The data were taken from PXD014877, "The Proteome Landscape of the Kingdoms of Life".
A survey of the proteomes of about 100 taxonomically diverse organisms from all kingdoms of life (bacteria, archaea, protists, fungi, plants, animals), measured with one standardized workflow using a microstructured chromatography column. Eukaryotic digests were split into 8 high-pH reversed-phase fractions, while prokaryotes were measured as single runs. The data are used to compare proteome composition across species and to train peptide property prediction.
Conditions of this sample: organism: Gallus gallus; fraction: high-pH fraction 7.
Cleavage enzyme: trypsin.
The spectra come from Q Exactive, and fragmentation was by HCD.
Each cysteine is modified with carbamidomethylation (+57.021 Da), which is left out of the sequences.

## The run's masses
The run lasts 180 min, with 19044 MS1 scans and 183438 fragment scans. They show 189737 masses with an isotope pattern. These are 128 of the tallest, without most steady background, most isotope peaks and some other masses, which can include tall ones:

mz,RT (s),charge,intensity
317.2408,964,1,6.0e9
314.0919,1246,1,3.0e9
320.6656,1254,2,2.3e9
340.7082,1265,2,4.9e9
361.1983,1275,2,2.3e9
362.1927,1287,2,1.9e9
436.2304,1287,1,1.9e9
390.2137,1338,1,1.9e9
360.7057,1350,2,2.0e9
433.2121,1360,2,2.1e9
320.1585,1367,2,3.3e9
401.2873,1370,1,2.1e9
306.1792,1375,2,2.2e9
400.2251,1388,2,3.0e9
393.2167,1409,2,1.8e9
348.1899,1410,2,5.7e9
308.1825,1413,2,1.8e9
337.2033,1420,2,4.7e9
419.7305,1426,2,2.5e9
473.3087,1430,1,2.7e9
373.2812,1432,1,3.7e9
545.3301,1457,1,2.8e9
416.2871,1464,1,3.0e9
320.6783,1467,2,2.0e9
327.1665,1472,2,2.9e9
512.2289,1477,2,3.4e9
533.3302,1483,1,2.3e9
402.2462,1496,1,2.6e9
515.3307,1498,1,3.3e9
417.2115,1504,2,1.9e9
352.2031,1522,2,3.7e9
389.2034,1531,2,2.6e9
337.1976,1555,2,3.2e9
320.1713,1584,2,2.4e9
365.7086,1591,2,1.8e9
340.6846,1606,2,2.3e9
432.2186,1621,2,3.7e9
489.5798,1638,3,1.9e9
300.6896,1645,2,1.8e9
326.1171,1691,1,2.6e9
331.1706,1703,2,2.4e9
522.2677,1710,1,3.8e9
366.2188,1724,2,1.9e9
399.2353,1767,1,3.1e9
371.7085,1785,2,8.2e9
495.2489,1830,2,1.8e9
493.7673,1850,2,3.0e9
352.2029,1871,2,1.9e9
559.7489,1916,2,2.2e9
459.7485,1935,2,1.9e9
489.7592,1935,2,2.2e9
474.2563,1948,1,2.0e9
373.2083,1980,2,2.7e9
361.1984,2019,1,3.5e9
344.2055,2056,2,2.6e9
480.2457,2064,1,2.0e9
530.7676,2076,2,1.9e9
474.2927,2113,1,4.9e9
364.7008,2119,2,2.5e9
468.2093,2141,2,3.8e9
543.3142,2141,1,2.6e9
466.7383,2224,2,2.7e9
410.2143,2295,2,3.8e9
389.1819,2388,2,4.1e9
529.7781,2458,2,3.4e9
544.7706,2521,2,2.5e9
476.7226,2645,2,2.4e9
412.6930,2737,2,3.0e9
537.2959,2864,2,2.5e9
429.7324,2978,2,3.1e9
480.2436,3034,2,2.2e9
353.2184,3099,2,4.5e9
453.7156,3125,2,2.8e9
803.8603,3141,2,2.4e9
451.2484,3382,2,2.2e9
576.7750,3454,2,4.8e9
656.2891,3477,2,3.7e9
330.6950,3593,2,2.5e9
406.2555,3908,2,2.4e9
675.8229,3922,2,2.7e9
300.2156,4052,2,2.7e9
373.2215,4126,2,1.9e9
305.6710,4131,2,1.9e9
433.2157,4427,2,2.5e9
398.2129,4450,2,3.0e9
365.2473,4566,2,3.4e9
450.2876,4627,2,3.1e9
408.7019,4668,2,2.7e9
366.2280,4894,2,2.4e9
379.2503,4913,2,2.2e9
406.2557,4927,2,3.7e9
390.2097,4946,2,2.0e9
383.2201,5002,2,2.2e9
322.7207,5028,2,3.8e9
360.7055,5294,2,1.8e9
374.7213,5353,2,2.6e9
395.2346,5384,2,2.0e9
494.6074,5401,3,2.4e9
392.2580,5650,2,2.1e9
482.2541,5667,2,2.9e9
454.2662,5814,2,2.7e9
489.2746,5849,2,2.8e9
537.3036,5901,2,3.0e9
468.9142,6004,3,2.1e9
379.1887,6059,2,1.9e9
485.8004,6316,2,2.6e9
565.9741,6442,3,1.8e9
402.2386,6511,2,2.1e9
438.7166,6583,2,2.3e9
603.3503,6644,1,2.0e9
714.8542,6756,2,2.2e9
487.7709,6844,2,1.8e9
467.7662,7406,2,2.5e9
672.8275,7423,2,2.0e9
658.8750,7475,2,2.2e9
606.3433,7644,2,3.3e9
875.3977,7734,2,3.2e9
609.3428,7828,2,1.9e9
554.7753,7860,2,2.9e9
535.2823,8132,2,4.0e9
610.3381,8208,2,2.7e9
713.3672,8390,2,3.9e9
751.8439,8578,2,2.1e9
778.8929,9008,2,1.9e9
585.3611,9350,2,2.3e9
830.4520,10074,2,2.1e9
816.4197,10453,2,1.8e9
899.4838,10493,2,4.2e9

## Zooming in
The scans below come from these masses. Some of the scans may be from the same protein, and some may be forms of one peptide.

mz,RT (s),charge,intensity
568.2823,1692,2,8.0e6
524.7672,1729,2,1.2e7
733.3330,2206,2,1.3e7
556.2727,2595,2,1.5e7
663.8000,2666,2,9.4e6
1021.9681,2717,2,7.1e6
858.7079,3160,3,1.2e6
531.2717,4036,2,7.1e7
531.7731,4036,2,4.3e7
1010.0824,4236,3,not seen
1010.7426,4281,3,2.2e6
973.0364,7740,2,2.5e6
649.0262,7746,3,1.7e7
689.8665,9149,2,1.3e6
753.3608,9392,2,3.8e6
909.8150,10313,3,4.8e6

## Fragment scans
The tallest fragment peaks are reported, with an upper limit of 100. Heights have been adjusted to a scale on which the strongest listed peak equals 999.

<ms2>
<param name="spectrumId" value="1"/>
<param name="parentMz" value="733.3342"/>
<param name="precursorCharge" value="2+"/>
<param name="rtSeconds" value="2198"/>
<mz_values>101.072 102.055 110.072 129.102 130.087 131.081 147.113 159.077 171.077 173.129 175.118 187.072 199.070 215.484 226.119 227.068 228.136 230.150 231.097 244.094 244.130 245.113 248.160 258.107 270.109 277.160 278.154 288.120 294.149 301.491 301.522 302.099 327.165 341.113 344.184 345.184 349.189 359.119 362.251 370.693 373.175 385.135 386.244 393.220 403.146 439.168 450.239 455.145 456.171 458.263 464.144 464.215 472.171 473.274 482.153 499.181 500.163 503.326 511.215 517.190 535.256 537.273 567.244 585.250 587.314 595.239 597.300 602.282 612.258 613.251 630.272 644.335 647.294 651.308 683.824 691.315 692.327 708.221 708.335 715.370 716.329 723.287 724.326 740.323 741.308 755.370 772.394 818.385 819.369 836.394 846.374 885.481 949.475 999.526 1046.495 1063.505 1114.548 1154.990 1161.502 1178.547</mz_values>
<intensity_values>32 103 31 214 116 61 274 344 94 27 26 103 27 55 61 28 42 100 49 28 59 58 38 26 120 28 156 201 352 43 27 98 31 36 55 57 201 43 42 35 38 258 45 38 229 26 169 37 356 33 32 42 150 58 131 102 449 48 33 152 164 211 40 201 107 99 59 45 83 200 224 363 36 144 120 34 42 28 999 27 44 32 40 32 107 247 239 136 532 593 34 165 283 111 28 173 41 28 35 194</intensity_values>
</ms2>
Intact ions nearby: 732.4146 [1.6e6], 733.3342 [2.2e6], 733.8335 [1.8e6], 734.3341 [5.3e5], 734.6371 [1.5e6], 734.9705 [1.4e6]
Matches:
1. TGEDNLQGNSGVM[Oxidation]K - confident
Annotation:
101.072: immonium Q
102.055: immonium E
129.102: y1-H2O
130.087: y1-NH3
131.081: a2
147.113: y1
159.077: b2
187.072: internal GE
226.119: internal SGV-H2O
228.136: internal NL
230.150: y2-CH4SO
244.130: internal SGV
270.109: b3-H2O
288.120: b3
294.149: y2
302.099: internal GED
359.119: internal EDN
385.135: b4-H2O
393.220: y3
403.146: b4
450.239: y4
473.274: y5-CH4SO
499.181: b5-H2O
500.163: b5-NH3
517.190: b5
537.273: y5
587.314: y6-CH4SO
602.282: a6
612.258: b6-H2O
613.251: b6-NH3
630.272: b6
644.335: y7-CH4SO
651.308: y6
691.315: y7-NH3
708.335: y7
724.326: parent-H2O 2+
740.323: b7-H2O
741.308: b7-NH3
772.394: y8-CH4SO
818.385: y8-H2O
819.369: y8-NH3
836.394: y8
885.481: y9-CH4SO
949.475: y9
999.526: y10-CH4SO
1046.495: y10-NH3
1114.548: y11-CH4SO
1178.547: y11

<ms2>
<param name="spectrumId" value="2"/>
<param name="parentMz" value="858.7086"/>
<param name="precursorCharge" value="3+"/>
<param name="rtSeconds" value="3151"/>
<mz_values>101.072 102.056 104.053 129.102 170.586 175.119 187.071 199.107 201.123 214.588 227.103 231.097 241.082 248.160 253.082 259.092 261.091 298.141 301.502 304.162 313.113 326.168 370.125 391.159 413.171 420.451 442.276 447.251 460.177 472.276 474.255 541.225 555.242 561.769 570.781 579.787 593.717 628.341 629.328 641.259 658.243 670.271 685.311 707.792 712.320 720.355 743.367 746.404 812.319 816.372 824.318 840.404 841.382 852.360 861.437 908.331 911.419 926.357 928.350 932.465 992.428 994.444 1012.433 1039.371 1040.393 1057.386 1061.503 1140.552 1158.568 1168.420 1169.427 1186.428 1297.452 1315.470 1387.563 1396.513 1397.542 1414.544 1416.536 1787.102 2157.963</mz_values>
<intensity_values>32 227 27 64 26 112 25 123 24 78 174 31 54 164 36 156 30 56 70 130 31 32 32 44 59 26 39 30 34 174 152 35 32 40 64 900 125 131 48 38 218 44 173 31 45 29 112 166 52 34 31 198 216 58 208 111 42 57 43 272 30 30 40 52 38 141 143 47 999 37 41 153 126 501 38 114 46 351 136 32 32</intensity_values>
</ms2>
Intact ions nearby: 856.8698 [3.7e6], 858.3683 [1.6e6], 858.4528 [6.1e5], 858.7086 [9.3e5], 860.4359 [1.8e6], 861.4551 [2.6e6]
Matches:
1. EEESQHGEMEEVPEADGSKPETK isolated at M+2 - confident
Annotation:
101.072: immonium Q
102.056: a1
104.053: immonium M
129.102: y1-H2O
187.071: internal GE
199.107: internal PE-CO
227.103: internal PE
231.097: a2
241.082: b2-H2O
248.160: y2
259.092: b2
261.091: internal EM
298.141: internal PEA
326.168: internal EVP
370.125: b3-H2O
474.255: y4
570.781: y11-H2O 2+
579.787: y11 2+
593.717: b10 2+
629.328: y12 2+
658.243: b11 2+
746.404: y7
812.319: b14-NH3 2+
852.360: parent-NH3 3+
861.437: y8
908.331: b8-H2O
926.357: b8
932.465: y9
1039.371: b9-H2O
1057.386: b9
1061.503: y10
1140.552: y11-H2O
1158.568: y11
1168.420: b10-H2O
1169.427: b10-NH3
1186.428: b10
1297.452: b11-H2O
1315.470: b11
1396.513: b12-H2O
1397.542: b12-NH3
1414.544: b12

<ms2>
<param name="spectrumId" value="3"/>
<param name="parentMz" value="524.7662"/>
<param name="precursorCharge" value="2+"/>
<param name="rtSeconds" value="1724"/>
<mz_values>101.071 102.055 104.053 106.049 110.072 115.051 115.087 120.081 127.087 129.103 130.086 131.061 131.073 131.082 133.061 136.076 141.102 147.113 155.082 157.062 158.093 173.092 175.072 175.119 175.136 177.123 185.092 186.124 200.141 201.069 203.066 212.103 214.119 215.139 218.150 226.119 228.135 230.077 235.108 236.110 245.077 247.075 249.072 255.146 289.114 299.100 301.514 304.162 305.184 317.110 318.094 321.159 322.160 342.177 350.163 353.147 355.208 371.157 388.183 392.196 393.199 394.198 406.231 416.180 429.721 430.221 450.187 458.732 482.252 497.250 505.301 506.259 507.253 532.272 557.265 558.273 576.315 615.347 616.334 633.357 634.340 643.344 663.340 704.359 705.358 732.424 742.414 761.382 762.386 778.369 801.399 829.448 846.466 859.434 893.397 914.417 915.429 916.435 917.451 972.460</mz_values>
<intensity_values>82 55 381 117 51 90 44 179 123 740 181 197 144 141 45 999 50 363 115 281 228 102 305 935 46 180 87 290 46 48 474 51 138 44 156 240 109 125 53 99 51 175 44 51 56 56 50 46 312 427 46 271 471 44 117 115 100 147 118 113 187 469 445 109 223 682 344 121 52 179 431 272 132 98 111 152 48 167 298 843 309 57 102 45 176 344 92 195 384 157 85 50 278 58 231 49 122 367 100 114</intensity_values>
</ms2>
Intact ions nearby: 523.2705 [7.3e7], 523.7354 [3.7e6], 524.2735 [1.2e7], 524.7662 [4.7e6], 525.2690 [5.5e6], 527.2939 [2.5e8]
Matches:
1. SDNVQVTSAK - confident
Annotation:
101.071: immonium Q
129.103: y1-H2O
130.086: y1-NH3
147.113: y1
175.072: a2
200.141: y2-H2O
203.066: b2
218.150: y2
289.114: a3
299.100: b3-H2O
305.184: y3
317.110: b3
342.177: internal NVQ
388.183: a4
406.231: y4
416.180: b4
505.301: y5
615.347: y6-H2O
616.334: y6-NH3
633.357: y6
732.424: y7
829.448: y8-NH3
846.466: y8

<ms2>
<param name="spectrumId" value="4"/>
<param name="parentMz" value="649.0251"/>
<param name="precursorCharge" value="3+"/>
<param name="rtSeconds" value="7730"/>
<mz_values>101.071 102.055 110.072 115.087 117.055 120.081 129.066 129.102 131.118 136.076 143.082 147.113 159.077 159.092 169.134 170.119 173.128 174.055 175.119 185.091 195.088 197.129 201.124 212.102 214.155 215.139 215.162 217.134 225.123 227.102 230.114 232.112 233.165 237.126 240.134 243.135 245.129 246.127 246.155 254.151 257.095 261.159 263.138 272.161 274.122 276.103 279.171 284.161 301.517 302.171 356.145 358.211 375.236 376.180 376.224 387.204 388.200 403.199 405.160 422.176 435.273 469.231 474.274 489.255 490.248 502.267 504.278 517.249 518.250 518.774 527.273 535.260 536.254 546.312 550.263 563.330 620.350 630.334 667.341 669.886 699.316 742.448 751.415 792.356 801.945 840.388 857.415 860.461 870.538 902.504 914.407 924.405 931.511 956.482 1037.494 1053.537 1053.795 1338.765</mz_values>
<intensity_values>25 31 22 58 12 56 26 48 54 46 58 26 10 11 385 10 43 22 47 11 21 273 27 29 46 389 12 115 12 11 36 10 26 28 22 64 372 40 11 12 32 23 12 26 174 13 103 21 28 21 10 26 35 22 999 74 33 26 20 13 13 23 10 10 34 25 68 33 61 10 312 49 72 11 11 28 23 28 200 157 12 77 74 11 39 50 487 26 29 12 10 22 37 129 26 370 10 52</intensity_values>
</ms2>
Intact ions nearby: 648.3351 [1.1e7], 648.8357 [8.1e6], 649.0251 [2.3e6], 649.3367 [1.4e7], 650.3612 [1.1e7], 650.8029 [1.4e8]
Matches:
1. AASLTYPEELKPVLSQAK - probable
Annotation:
101.071: immonium Q
102.055: immonium E
115.087: a2
129.102: y1-H2O
136.076: immonium Y
143.082: b2
147.113: y1
201.124: y2-NH3
212.102: b3-H2O
230.114: b3
669.886: y12 2+
742.448: y7
751.415: y13 2+
801.945: y14 2+
870.538: y8
1338.765: y12

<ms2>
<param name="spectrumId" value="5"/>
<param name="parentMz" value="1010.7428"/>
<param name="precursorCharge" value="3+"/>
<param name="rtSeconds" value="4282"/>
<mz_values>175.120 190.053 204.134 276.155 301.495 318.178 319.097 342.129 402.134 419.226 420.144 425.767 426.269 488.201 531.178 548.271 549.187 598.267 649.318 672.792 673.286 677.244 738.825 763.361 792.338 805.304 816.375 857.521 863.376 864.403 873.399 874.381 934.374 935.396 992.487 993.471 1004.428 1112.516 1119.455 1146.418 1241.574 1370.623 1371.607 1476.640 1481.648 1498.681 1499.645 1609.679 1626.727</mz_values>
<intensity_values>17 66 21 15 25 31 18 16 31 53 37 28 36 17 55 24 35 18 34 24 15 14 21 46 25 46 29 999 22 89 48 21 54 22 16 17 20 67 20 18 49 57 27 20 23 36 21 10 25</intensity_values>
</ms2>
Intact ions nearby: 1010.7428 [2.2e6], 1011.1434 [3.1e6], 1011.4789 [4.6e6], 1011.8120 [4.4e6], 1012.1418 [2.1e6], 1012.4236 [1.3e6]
Matches:
1. AEQ[Deamidated]CVSVSECASDEPGDSSVAAGDQSEEK isolated at M+1 - possible
2. AEQCVSVSECASDEPGDSSVAAGDQSEEK isolated at M+2 - unlikely
Annotation (top candidate):
276.155: y2
738.825: y15 2+
792.338: y7
863.376: y8
1476.640: y15

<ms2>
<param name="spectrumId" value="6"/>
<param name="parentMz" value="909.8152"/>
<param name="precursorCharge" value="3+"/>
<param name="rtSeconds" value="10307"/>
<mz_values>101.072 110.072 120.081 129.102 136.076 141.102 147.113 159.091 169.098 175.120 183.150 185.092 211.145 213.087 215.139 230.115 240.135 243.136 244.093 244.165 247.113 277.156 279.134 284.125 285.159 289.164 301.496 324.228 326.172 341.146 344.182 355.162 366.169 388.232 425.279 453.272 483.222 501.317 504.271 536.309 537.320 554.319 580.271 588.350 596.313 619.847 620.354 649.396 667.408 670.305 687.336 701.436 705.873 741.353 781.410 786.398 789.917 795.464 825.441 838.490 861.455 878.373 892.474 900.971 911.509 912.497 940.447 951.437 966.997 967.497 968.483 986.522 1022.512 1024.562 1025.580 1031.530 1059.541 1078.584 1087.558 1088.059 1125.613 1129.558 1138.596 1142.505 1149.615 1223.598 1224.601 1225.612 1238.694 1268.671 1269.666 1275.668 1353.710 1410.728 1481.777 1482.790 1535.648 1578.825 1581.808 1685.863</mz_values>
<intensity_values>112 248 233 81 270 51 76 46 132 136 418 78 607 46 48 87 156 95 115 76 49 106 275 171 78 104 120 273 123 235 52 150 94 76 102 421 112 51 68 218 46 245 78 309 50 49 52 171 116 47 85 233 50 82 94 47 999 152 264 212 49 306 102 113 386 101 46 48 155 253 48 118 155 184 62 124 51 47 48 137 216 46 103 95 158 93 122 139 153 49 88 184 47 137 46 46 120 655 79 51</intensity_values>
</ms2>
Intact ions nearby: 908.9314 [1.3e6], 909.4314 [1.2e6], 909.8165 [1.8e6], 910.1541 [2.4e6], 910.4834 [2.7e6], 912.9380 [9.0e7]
Matches:
1. PLLETLQDPAAPAGDLTDAHLSLVNR - confident
Annotation:
101.072: immonium Q
110.072: immonium H
141.102: internal PA-CO
169.098: internal PA
175.120: y1
183.150: a2
185.092: internal DP-CO
211.145: b2
213.087: internal DP
215.139: internal TL
240.135: internal PAA
243.136: internal LE
244.093: internal QD
284.125: internal DPA
289.164: y2
324.228: b3
326.172: internal LET-H2O
341.146: internal QDP
344.182: internal LET
355.162: internal DPAA
388.232: y3
425.279: a4
453.272: b4
501.317: y4
504.271: y9-NH3 2+
536.309: b5-H2O
554.319: b5
588.350: y5
619.847: y11 2+
620.354: y11 2+ isotope
649.396: b6-H2O
667.408: b6
701.436: y6
705.873: y13 2+
781.410: y15-NH3 2+
789.917: y15 2+
795.464: b7
825.441: y16 2+
838.490: y7
892.474: b8-H2O
900.971: y18-NH3 2+
966.997: y19 2+
967.497: y19 2+ isotope
1022.512: y20-NH3 2+
1024.562: y9
1078.584: b10
1087.558: y21 2+
1125.613: y10
1149.615: b11
1238.694: y11
1268.671: b25-NH3 2+
1353.710: y12
1410.728: y13
1481.777: y14
1482.790: y14 isotope
1578.825: y15
1685.863: b17-H2O

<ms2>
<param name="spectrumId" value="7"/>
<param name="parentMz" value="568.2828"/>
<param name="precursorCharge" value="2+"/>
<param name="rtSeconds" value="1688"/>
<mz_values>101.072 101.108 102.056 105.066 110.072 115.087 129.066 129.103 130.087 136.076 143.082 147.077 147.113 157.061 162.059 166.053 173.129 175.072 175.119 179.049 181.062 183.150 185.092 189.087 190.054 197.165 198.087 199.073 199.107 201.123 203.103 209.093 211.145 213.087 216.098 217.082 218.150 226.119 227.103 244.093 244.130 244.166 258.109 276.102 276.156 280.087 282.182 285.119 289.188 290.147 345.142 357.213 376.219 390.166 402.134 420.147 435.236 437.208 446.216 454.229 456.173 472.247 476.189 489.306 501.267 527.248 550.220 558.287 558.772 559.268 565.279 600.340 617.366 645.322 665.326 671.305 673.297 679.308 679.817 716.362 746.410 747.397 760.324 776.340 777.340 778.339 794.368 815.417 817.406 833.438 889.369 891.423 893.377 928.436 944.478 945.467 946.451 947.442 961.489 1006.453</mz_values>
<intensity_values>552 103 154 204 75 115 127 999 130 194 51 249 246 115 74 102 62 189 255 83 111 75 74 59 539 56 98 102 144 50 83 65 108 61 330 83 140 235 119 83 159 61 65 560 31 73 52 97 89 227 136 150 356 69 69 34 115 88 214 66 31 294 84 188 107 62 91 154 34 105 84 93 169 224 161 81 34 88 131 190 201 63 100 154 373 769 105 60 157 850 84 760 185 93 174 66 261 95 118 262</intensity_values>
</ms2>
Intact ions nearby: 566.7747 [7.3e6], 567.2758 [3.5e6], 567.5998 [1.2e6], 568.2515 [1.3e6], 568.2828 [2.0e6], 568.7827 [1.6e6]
Matches:
1. SSQSEQISAAK - confident
Annotation:
101.072: immonium Q
101.108: immonium K
102.056: immonium E
129.103: y1-H2O
130.087: y1-NH3
147.077: a2
147.113: y1
157.061: b2-H2O
175.072: b2
201.123: y2-NH3
218.150: y2
285.119: b3-H2O
289.188: y3
345.142: internal QSE
376.219: y4
390.166: b4
472.247: y9-H2O 2+
489.306: y5
600.340: y6-NH3
617.366: y6
746.410: y7
833.438: y8
944.478: y9-NH3
961.489: y9

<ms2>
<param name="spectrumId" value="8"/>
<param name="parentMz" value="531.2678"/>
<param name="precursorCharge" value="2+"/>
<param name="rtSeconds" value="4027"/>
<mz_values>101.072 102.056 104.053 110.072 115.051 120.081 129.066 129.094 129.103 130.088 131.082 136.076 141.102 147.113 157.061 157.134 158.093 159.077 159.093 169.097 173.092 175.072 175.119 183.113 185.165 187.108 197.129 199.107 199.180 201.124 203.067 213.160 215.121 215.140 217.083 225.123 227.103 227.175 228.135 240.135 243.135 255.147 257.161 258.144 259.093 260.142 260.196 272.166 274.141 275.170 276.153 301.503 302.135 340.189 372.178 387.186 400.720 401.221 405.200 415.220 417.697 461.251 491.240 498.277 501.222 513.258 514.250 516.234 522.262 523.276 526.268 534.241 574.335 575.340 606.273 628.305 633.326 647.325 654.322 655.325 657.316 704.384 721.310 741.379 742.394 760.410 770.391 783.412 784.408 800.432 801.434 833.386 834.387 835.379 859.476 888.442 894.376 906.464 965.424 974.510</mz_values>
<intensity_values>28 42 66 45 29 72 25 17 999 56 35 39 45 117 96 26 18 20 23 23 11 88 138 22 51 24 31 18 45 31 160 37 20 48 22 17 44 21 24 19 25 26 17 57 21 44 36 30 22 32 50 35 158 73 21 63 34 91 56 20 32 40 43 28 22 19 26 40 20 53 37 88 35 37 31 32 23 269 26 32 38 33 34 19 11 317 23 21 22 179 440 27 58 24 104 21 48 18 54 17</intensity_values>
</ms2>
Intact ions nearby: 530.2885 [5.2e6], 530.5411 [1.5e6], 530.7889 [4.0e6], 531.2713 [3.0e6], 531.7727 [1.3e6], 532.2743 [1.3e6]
Matches:
1. SDVLLEEEK - probable
Annotation:
102.056: immonium E
129.103: y1-H2O
130.088: y1-NH3
147.113: y1
175.072: a2
203.067: b2
258.144: y2-H2O
274.141: a3
276.153: y2
302.135: b3
372.178: internal LEE
387.186: y3-H2O
405.200: y3
415.220: b4
501.222: internal LEEE
516.234: y4-H2O
522.262: parent-H2O 2+
534.241: y4
647.325: y5
742.394: y6-H2O
760.410: y6
859.476: y7
974.510: y8

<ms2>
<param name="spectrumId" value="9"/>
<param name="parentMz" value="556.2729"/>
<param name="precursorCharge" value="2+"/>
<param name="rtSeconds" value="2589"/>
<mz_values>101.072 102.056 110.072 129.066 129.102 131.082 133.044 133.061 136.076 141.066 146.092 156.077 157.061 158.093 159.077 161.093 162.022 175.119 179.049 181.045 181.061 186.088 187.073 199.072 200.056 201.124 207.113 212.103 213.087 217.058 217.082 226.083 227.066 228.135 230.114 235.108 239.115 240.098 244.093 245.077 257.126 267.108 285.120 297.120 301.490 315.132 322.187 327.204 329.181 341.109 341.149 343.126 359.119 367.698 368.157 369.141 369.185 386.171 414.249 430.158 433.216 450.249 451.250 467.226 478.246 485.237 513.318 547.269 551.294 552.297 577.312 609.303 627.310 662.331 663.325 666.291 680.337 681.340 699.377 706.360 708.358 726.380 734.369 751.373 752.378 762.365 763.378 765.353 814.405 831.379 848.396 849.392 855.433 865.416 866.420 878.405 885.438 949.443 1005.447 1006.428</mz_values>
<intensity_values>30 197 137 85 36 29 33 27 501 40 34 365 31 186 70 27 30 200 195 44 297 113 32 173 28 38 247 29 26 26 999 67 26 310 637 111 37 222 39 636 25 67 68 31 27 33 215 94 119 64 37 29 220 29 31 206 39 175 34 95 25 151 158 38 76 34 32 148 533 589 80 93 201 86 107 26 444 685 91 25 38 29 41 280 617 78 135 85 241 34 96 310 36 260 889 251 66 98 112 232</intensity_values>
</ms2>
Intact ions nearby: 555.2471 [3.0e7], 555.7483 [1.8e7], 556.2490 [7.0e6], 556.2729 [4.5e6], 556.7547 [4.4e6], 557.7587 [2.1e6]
Matches:
1. QQEVAAVTEH - probable
Annotation:
101.072: a1
102.056: immonium E
110.072: immonium H
156.077: y1
239.115: b2-H2O
240.098: b2-NH3
257.126: b2
267.108: y2-H2O
285.120: y2
368.157: b3-H2O
369.141: b3-NH3
386.171: b3
467.226: b4-H2O
485.237: b4
547.269: parent-H2O 2+
609.303: b6-H2O
627.310: b6
726.380: b7
855.433: y8

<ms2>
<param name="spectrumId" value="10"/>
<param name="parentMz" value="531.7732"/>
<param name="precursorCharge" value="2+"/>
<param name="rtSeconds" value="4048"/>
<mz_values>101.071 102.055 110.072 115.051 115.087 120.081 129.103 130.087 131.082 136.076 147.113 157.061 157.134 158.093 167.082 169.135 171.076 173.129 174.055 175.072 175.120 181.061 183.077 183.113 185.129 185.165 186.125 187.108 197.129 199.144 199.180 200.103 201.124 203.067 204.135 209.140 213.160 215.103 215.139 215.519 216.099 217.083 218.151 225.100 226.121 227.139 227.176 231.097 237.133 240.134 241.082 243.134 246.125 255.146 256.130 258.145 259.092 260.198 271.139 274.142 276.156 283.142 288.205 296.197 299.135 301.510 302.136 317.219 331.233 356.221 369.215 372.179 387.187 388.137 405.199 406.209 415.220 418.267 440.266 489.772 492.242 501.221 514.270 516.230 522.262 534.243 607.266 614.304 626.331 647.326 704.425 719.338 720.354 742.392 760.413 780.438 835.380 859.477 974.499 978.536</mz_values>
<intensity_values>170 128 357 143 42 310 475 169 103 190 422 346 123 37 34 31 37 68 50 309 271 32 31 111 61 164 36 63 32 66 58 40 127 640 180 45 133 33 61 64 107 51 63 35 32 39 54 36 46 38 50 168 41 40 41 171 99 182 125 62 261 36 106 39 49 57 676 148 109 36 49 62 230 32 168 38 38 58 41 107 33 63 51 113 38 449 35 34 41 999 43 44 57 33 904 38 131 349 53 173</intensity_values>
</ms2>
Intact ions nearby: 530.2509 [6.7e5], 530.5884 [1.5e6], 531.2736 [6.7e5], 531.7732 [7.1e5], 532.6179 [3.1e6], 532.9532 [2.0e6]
Matches:
1. SDVLLEEEK isolated at M+1 - confident
Annotation:
102.055: immonium E
129.103: y1-H2O
130.087: y1-NH3
147.113: y1
175.072: a2
185.165: internal VL-CO
187.108: internal DV-CO
199.180: internal LL-CO
203.067: b2
213.160: internal VL
215.103: internal DV
215.139: internal LE-CO
227.176: internal LL
231.097: internal EE-CO
241.082: internal EE-H2O
243.134: internal LE
258.145: y2-H2O
259.092: internal EE
274.142: a3
276.156: y2
302.136: b3
356.221: internal LLE
372.179: internal LEE
387.187: y3-H2O
388.137: internal EEE
405.199: y3
415.220: b4
501.221: internal LEEE
516.230: y4-H2O
522.262: parent-H2O 2+
534.243: y4
647.326: y5
760.413: y6
859.477: y7
974.499: y8

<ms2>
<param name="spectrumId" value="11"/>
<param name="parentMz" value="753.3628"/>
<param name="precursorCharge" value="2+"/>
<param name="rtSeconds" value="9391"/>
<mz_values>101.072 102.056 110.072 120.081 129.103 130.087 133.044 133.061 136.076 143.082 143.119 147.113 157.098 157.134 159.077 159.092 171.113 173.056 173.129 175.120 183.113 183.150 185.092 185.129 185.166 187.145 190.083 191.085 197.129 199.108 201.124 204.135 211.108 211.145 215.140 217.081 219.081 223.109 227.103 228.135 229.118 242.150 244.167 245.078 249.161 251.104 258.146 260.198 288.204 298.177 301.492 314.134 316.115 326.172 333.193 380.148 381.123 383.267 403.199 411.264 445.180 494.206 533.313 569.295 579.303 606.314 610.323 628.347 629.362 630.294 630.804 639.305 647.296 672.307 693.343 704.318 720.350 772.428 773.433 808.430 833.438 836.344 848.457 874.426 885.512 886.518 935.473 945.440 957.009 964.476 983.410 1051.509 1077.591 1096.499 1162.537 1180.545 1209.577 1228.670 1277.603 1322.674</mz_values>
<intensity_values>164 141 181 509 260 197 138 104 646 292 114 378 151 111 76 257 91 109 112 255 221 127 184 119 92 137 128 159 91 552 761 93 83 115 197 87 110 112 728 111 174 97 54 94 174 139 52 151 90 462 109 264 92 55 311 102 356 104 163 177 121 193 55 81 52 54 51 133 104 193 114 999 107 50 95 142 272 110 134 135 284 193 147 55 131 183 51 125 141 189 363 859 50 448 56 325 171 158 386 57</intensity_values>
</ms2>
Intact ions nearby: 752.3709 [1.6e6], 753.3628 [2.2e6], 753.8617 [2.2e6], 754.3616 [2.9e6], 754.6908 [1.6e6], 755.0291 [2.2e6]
Matches:
1. EVPESMLNCIWK - confident
Annotation:
102.056: a1
129.103: y1-H2O
130.087: y1-NH3
133.044: immonium C(cam)
147.113: y1
159.092: immonium W
201.124: a2
211.108: b2-H2O
229.118: b2
298.177: a3
314.134: internal PES
326.172: b3
333.193: y2
445.180: internal PESM
606.314: y4
630.294: y10-H2O 2+
639.305: y10 2+
672.307: internal PESMLN
720.350: y5
833.438: y6
964.476: y7
1051.509: y8
1162.537: y9-H2O
1180.545: y9
1277.603: y10

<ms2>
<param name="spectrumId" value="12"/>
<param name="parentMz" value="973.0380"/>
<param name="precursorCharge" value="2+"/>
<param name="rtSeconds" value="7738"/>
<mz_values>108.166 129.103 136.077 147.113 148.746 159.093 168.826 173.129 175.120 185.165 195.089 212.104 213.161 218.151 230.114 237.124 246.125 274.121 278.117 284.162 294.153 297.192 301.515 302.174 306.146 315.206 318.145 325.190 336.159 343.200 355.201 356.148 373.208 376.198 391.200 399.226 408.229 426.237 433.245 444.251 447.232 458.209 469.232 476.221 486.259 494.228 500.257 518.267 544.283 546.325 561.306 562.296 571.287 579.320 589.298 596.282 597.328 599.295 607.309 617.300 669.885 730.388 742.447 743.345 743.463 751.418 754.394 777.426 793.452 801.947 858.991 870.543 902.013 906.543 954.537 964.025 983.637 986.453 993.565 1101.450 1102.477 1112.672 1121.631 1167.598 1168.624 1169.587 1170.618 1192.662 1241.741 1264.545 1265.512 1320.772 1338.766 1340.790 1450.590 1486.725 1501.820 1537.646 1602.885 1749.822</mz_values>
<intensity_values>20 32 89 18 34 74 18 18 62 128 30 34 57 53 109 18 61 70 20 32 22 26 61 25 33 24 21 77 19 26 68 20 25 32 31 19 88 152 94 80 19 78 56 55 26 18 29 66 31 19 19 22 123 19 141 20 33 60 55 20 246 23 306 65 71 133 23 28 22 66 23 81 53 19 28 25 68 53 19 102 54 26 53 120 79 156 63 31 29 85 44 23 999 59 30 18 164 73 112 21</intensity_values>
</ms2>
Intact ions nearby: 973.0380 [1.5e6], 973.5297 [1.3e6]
Same neutral mass as scan 4, at another charge and at about the same time. Recurring here: that scan's b3, y1, y7, y8, y12, y12 2+, y13 2+ and y14 2+.
Matches:
1. AASLTYPEELKPVLSQAK - confident
Annotation:
129.103: y1-H2O
136.077: immonium Y
147.113: y1
185.165: internal VL-CO
212.104: b3-H2O
213.161: internal VL
218.151: y2
230.114: b3
284.162: internal SLT-H2O
302.174: internal SLT
315.206: a4
325.190: b4-H2O
343.200: b4
356.148: internal PEE
373.208: internal ASLT
426.237: b5-H2O
433.245: y4
444.251: b5
469.232: internal PEEL
546.325: y5
589.298: b6-H2O
597.328: internal PEELK
607.309: b6
669.885: y12 2+
742.447: y7
751.418: y13 2+
801.947: y14 2+
870.543: y8
902.013: y16 2+
964.025: parent-H2O 2+
983.637: y9
1112.672: y10
1320.772: y12-H2O
1338.766: y12
1501.820: y13
1602.885: y14

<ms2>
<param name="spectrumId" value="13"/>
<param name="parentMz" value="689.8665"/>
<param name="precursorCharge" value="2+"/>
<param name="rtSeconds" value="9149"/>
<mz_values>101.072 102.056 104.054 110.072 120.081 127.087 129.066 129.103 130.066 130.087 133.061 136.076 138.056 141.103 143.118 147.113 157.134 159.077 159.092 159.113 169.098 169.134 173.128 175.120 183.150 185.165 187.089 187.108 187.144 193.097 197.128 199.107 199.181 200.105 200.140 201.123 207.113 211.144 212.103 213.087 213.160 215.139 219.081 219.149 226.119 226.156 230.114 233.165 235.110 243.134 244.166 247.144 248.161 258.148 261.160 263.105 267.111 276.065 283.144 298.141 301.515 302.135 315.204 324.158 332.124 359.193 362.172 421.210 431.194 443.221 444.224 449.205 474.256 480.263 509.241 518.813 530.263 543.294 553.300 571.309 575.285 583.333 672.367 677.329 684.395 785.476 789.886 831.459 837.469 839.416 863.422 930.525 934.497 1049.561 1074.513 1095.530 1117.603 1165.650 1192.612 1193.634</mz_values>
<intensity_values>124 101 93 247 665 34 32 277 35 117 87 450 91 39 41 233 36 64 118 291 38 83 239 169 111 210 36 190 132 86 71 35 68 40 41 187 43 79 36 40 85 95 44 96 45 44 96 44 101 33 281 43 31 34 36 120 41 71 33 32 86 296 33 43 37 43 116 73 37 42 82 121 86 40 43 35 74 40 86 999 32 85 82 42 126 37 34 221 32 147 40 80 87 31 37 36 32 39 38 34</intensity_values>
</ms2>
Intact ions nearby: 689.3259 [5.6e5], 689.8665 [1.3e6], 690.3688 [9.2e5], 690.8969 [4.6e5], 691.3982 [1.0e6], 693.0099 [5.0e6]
Matches:
1. SVDFVFIPPETK - confident
Annotation:
102.056: immonium E
120.081: immonium F
129.103: y1-H2O
130.087: y1-NH3
147.113: y1
159.113: a2
169.098: b2-H2O
187.108: b2
248.161: y2
302.135: b3
324.158: internal PPE
359.193: y3-H2O
362.172: internal VDF
421.210: a4
431.194: b4-H2O
449.205: b4
474.256: y4
509.241: internal DFVF
530.263: b5-H2O
553.300: y5-H2O
571.309: y5
677.329: b6-H2O
684.395: y6
831.459: y7
930.525: y8

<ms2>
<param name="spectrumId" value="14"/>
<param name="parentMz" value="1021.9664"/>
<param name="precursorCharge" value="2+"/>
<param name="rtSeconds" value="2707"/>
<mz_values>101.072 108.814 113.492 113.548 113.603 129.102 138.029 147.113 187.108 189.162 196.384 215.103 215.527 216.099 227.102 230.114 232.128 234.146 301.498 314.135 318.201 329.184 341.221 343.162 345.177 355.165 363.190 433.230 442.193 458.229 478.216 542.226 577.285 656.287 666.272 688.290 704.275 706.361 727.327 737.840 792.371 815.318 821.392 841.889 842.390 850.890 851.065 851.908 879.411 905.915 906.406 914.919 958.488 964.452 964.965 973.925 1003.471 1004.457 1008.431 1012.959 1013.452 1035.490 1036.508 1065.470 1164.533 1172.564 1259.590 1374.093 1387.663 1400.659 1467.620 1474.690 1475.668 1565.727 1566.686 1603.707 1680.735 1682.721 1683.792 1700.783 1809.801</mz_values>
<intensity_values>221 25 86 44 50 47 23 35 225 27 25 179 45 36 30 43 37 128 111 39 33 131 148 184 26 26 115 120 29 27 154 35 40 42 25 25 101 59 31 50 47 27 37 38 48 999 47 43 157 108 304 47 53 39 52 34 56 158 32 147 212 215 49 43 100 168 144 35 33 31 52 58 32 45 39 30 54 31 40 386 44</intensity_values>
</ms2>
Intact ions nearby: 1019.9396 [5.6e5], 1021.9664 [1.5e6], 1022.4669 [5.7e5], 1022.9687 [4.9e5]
Matches:
1. DVQPESQSHGVSSQVDESK - confident
Annotation:
101.072: immonium Q
129.102: y1-H2O
147.113: y1
187.108: a2
215.103: b2
216.099: internal SQ
227.102: internal PE
234.146: y2
314.135: internal PES
343.162: b3
345.177: y3-H2O
355.165: internal QPE
363.190: y3
442.193: internal QPES
478.216: y4
577.285: y5
656.287: b6
737.840: y14 2+
792.371: y7
841.889: y16-H2O 2+
842.390: y16-NH3 2+
850.890: y16 2+
879.411: y8
905.915: y17-H2O 2+
906.406: y17-NH3 2+
914.919: y17 2+
964.452: y18 2+
1008.431: b9
1012.959: parent-H2O 2+
1013.452: parent-NH3 2+
1035.490: y10
1065.470: b10
1164.533: b11
1172.564: y11
1259.590: y12
1387.663: y13
1474.690: y14
1565.727: b15
1603.707: y15
1680.735: b16
1700.783: y16
1809.801: b17

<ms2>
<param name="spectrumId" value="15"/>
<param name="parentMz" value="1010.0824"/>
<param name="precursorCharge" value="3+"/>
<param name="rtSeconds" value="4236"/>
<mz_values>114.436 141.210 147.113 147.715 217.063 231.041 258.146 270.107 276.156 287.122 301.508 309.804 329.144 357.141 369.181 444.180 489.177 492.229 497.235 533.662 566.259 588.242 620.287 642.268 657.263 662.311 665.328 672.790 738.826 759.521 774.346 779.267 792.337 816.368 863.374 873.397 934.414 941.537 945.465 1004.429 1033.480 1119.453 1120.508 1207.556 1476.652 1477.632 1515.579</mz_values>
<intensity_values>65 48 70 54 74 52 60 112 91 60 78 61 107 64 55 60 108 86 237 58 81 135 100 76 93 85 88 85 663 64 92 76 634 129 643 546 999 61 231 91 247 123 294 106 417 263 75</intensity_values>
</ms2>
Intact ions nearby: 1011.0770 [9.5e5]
Matches:
1. AEQCVSVSECASDEPGDSSVAAGDQSEEK - confident
Annotation:
147.113: y1
258.146: y2-H2O
270.107: internal PGD
276.156: y2
329.144: b3
357.141: internal PGDS
489.177: b4
492.229: y4
588.242: b5
620.287: y5
657.263: b6-H2O
738.826: y15 2+
774.346: b7
792.337: y7
863.374: y8
934.414: y9
1033.480: y10
1119.453: y22-NH3 2+
1120.508: y11
1207.556: y12
1476.652: y15

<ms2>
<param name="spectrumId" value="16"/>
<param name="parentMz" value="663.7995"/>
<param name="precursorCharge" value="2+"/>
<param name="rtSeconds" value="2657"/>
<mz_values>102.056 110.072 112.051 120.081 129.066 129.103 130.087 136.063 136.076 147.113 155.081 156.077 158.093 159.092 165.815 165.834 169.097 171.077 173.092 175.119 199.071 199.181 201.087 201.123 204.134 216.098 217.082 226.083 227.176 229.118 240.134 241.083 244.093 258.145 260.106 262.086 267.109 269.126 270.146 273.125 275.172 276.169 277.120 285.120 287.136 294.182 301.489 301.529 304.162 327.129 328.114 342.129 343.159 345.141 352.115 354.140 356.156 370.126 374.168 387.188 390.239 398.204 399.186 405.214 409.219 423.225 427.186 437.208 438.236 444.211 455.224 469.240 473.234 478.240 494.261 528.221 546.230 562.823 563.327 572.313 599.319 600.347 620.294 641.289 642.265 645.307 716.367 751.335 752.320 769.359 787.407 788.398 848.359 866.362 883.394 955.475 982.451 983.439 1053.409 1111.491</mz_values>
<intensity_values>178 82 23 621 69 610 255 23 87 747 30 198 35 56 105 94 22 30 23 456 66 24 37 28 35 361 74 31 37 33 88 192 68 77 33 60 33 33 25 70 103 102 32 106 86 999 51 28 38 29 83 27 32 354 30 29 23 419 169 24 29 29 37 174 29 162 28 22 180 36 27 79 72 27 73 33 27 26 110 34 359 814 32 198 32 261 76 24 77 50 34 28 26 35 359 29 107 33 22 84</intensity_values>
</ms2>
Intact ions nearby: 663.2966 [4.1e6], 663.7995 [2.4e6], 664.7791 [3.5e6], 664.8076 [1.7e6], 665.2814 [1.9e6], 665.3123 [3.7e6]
Matches:
1. TNEVNQGDALEH - confident
Annotation:
102.056: immonium E
110.072: immonium H
156.077: y1
199.071: b2-NH3
216.098: b2
244.093: internal GDA
267.109: y2-H2O
285.120: y2
327.129: b3-H2O
328.114: b3-NH3
343.159: internal NEV
345.141: b3
398.204: y3
427.186: b4-NH3
444.211: b4
469.240: y4
641.289: y6
751.335: y7-H2O
752.320: y7-NH3
769.359: y7
866.362: y8-NH3
883.394: y8
982.451: y9
1111.491: y10

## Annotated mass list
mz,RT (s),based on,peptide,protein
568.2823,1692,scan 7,SSQSEQISAAK,RIF1
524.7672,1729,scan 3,SDNVQVTSAK,RIF1
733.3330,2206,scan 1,TGEDNLQGNSGVM[Oxidation]K,RIF1
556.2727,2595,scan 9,QQEVAAVTEH,RIF1
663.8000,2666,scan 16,TNEVNQGDALEH,RIF1
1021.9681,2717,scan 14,DVQPESQSHGVSSQVDESK,RIF1
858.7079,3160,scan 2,EEESQHGEMEEVPEADGSKPETK isolated at M+2,RIF1
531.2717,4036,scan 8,SDVLLEEEK,RIF1
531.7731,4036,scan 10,SDVLLEEEK isolated at M+1,RIF1
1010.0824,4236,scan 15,AEQCVSVSECASDEPGDSSVAAGDQSEEK,a variant or close relative of RIF1
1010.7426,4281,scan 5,AEQ[Deamidated]CVSVSECASDEPGDSSVAAGDQSEEK isolated at M+1 (only a guess),"a variant or close relative of RIF1, if the peptide is right"
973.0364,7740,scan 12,AASLTYPEELKPVLSQAK,RIF1
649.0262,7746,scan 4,AASLTYPEELKPVLSQAK,RIF1
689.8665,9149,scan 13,SVDFVFIPPETK,RIF1
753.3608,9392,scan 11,EVPESMLNCIWK,a variant or close relative of RIF1
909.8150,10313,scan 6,PLLETLQDPAAPAGDLTDAHLSLVNR,RIF1

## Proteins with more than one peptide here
- Scans 1, 2, 3, 4, 6, 7, 8, 9, 10, 11, 12, 13, 14, 15 and 16: 13 peptides of Telomere-associated protein RIF1 (RIF1, E1C2U2) or of its close relatives. Scan 5 may belong here too.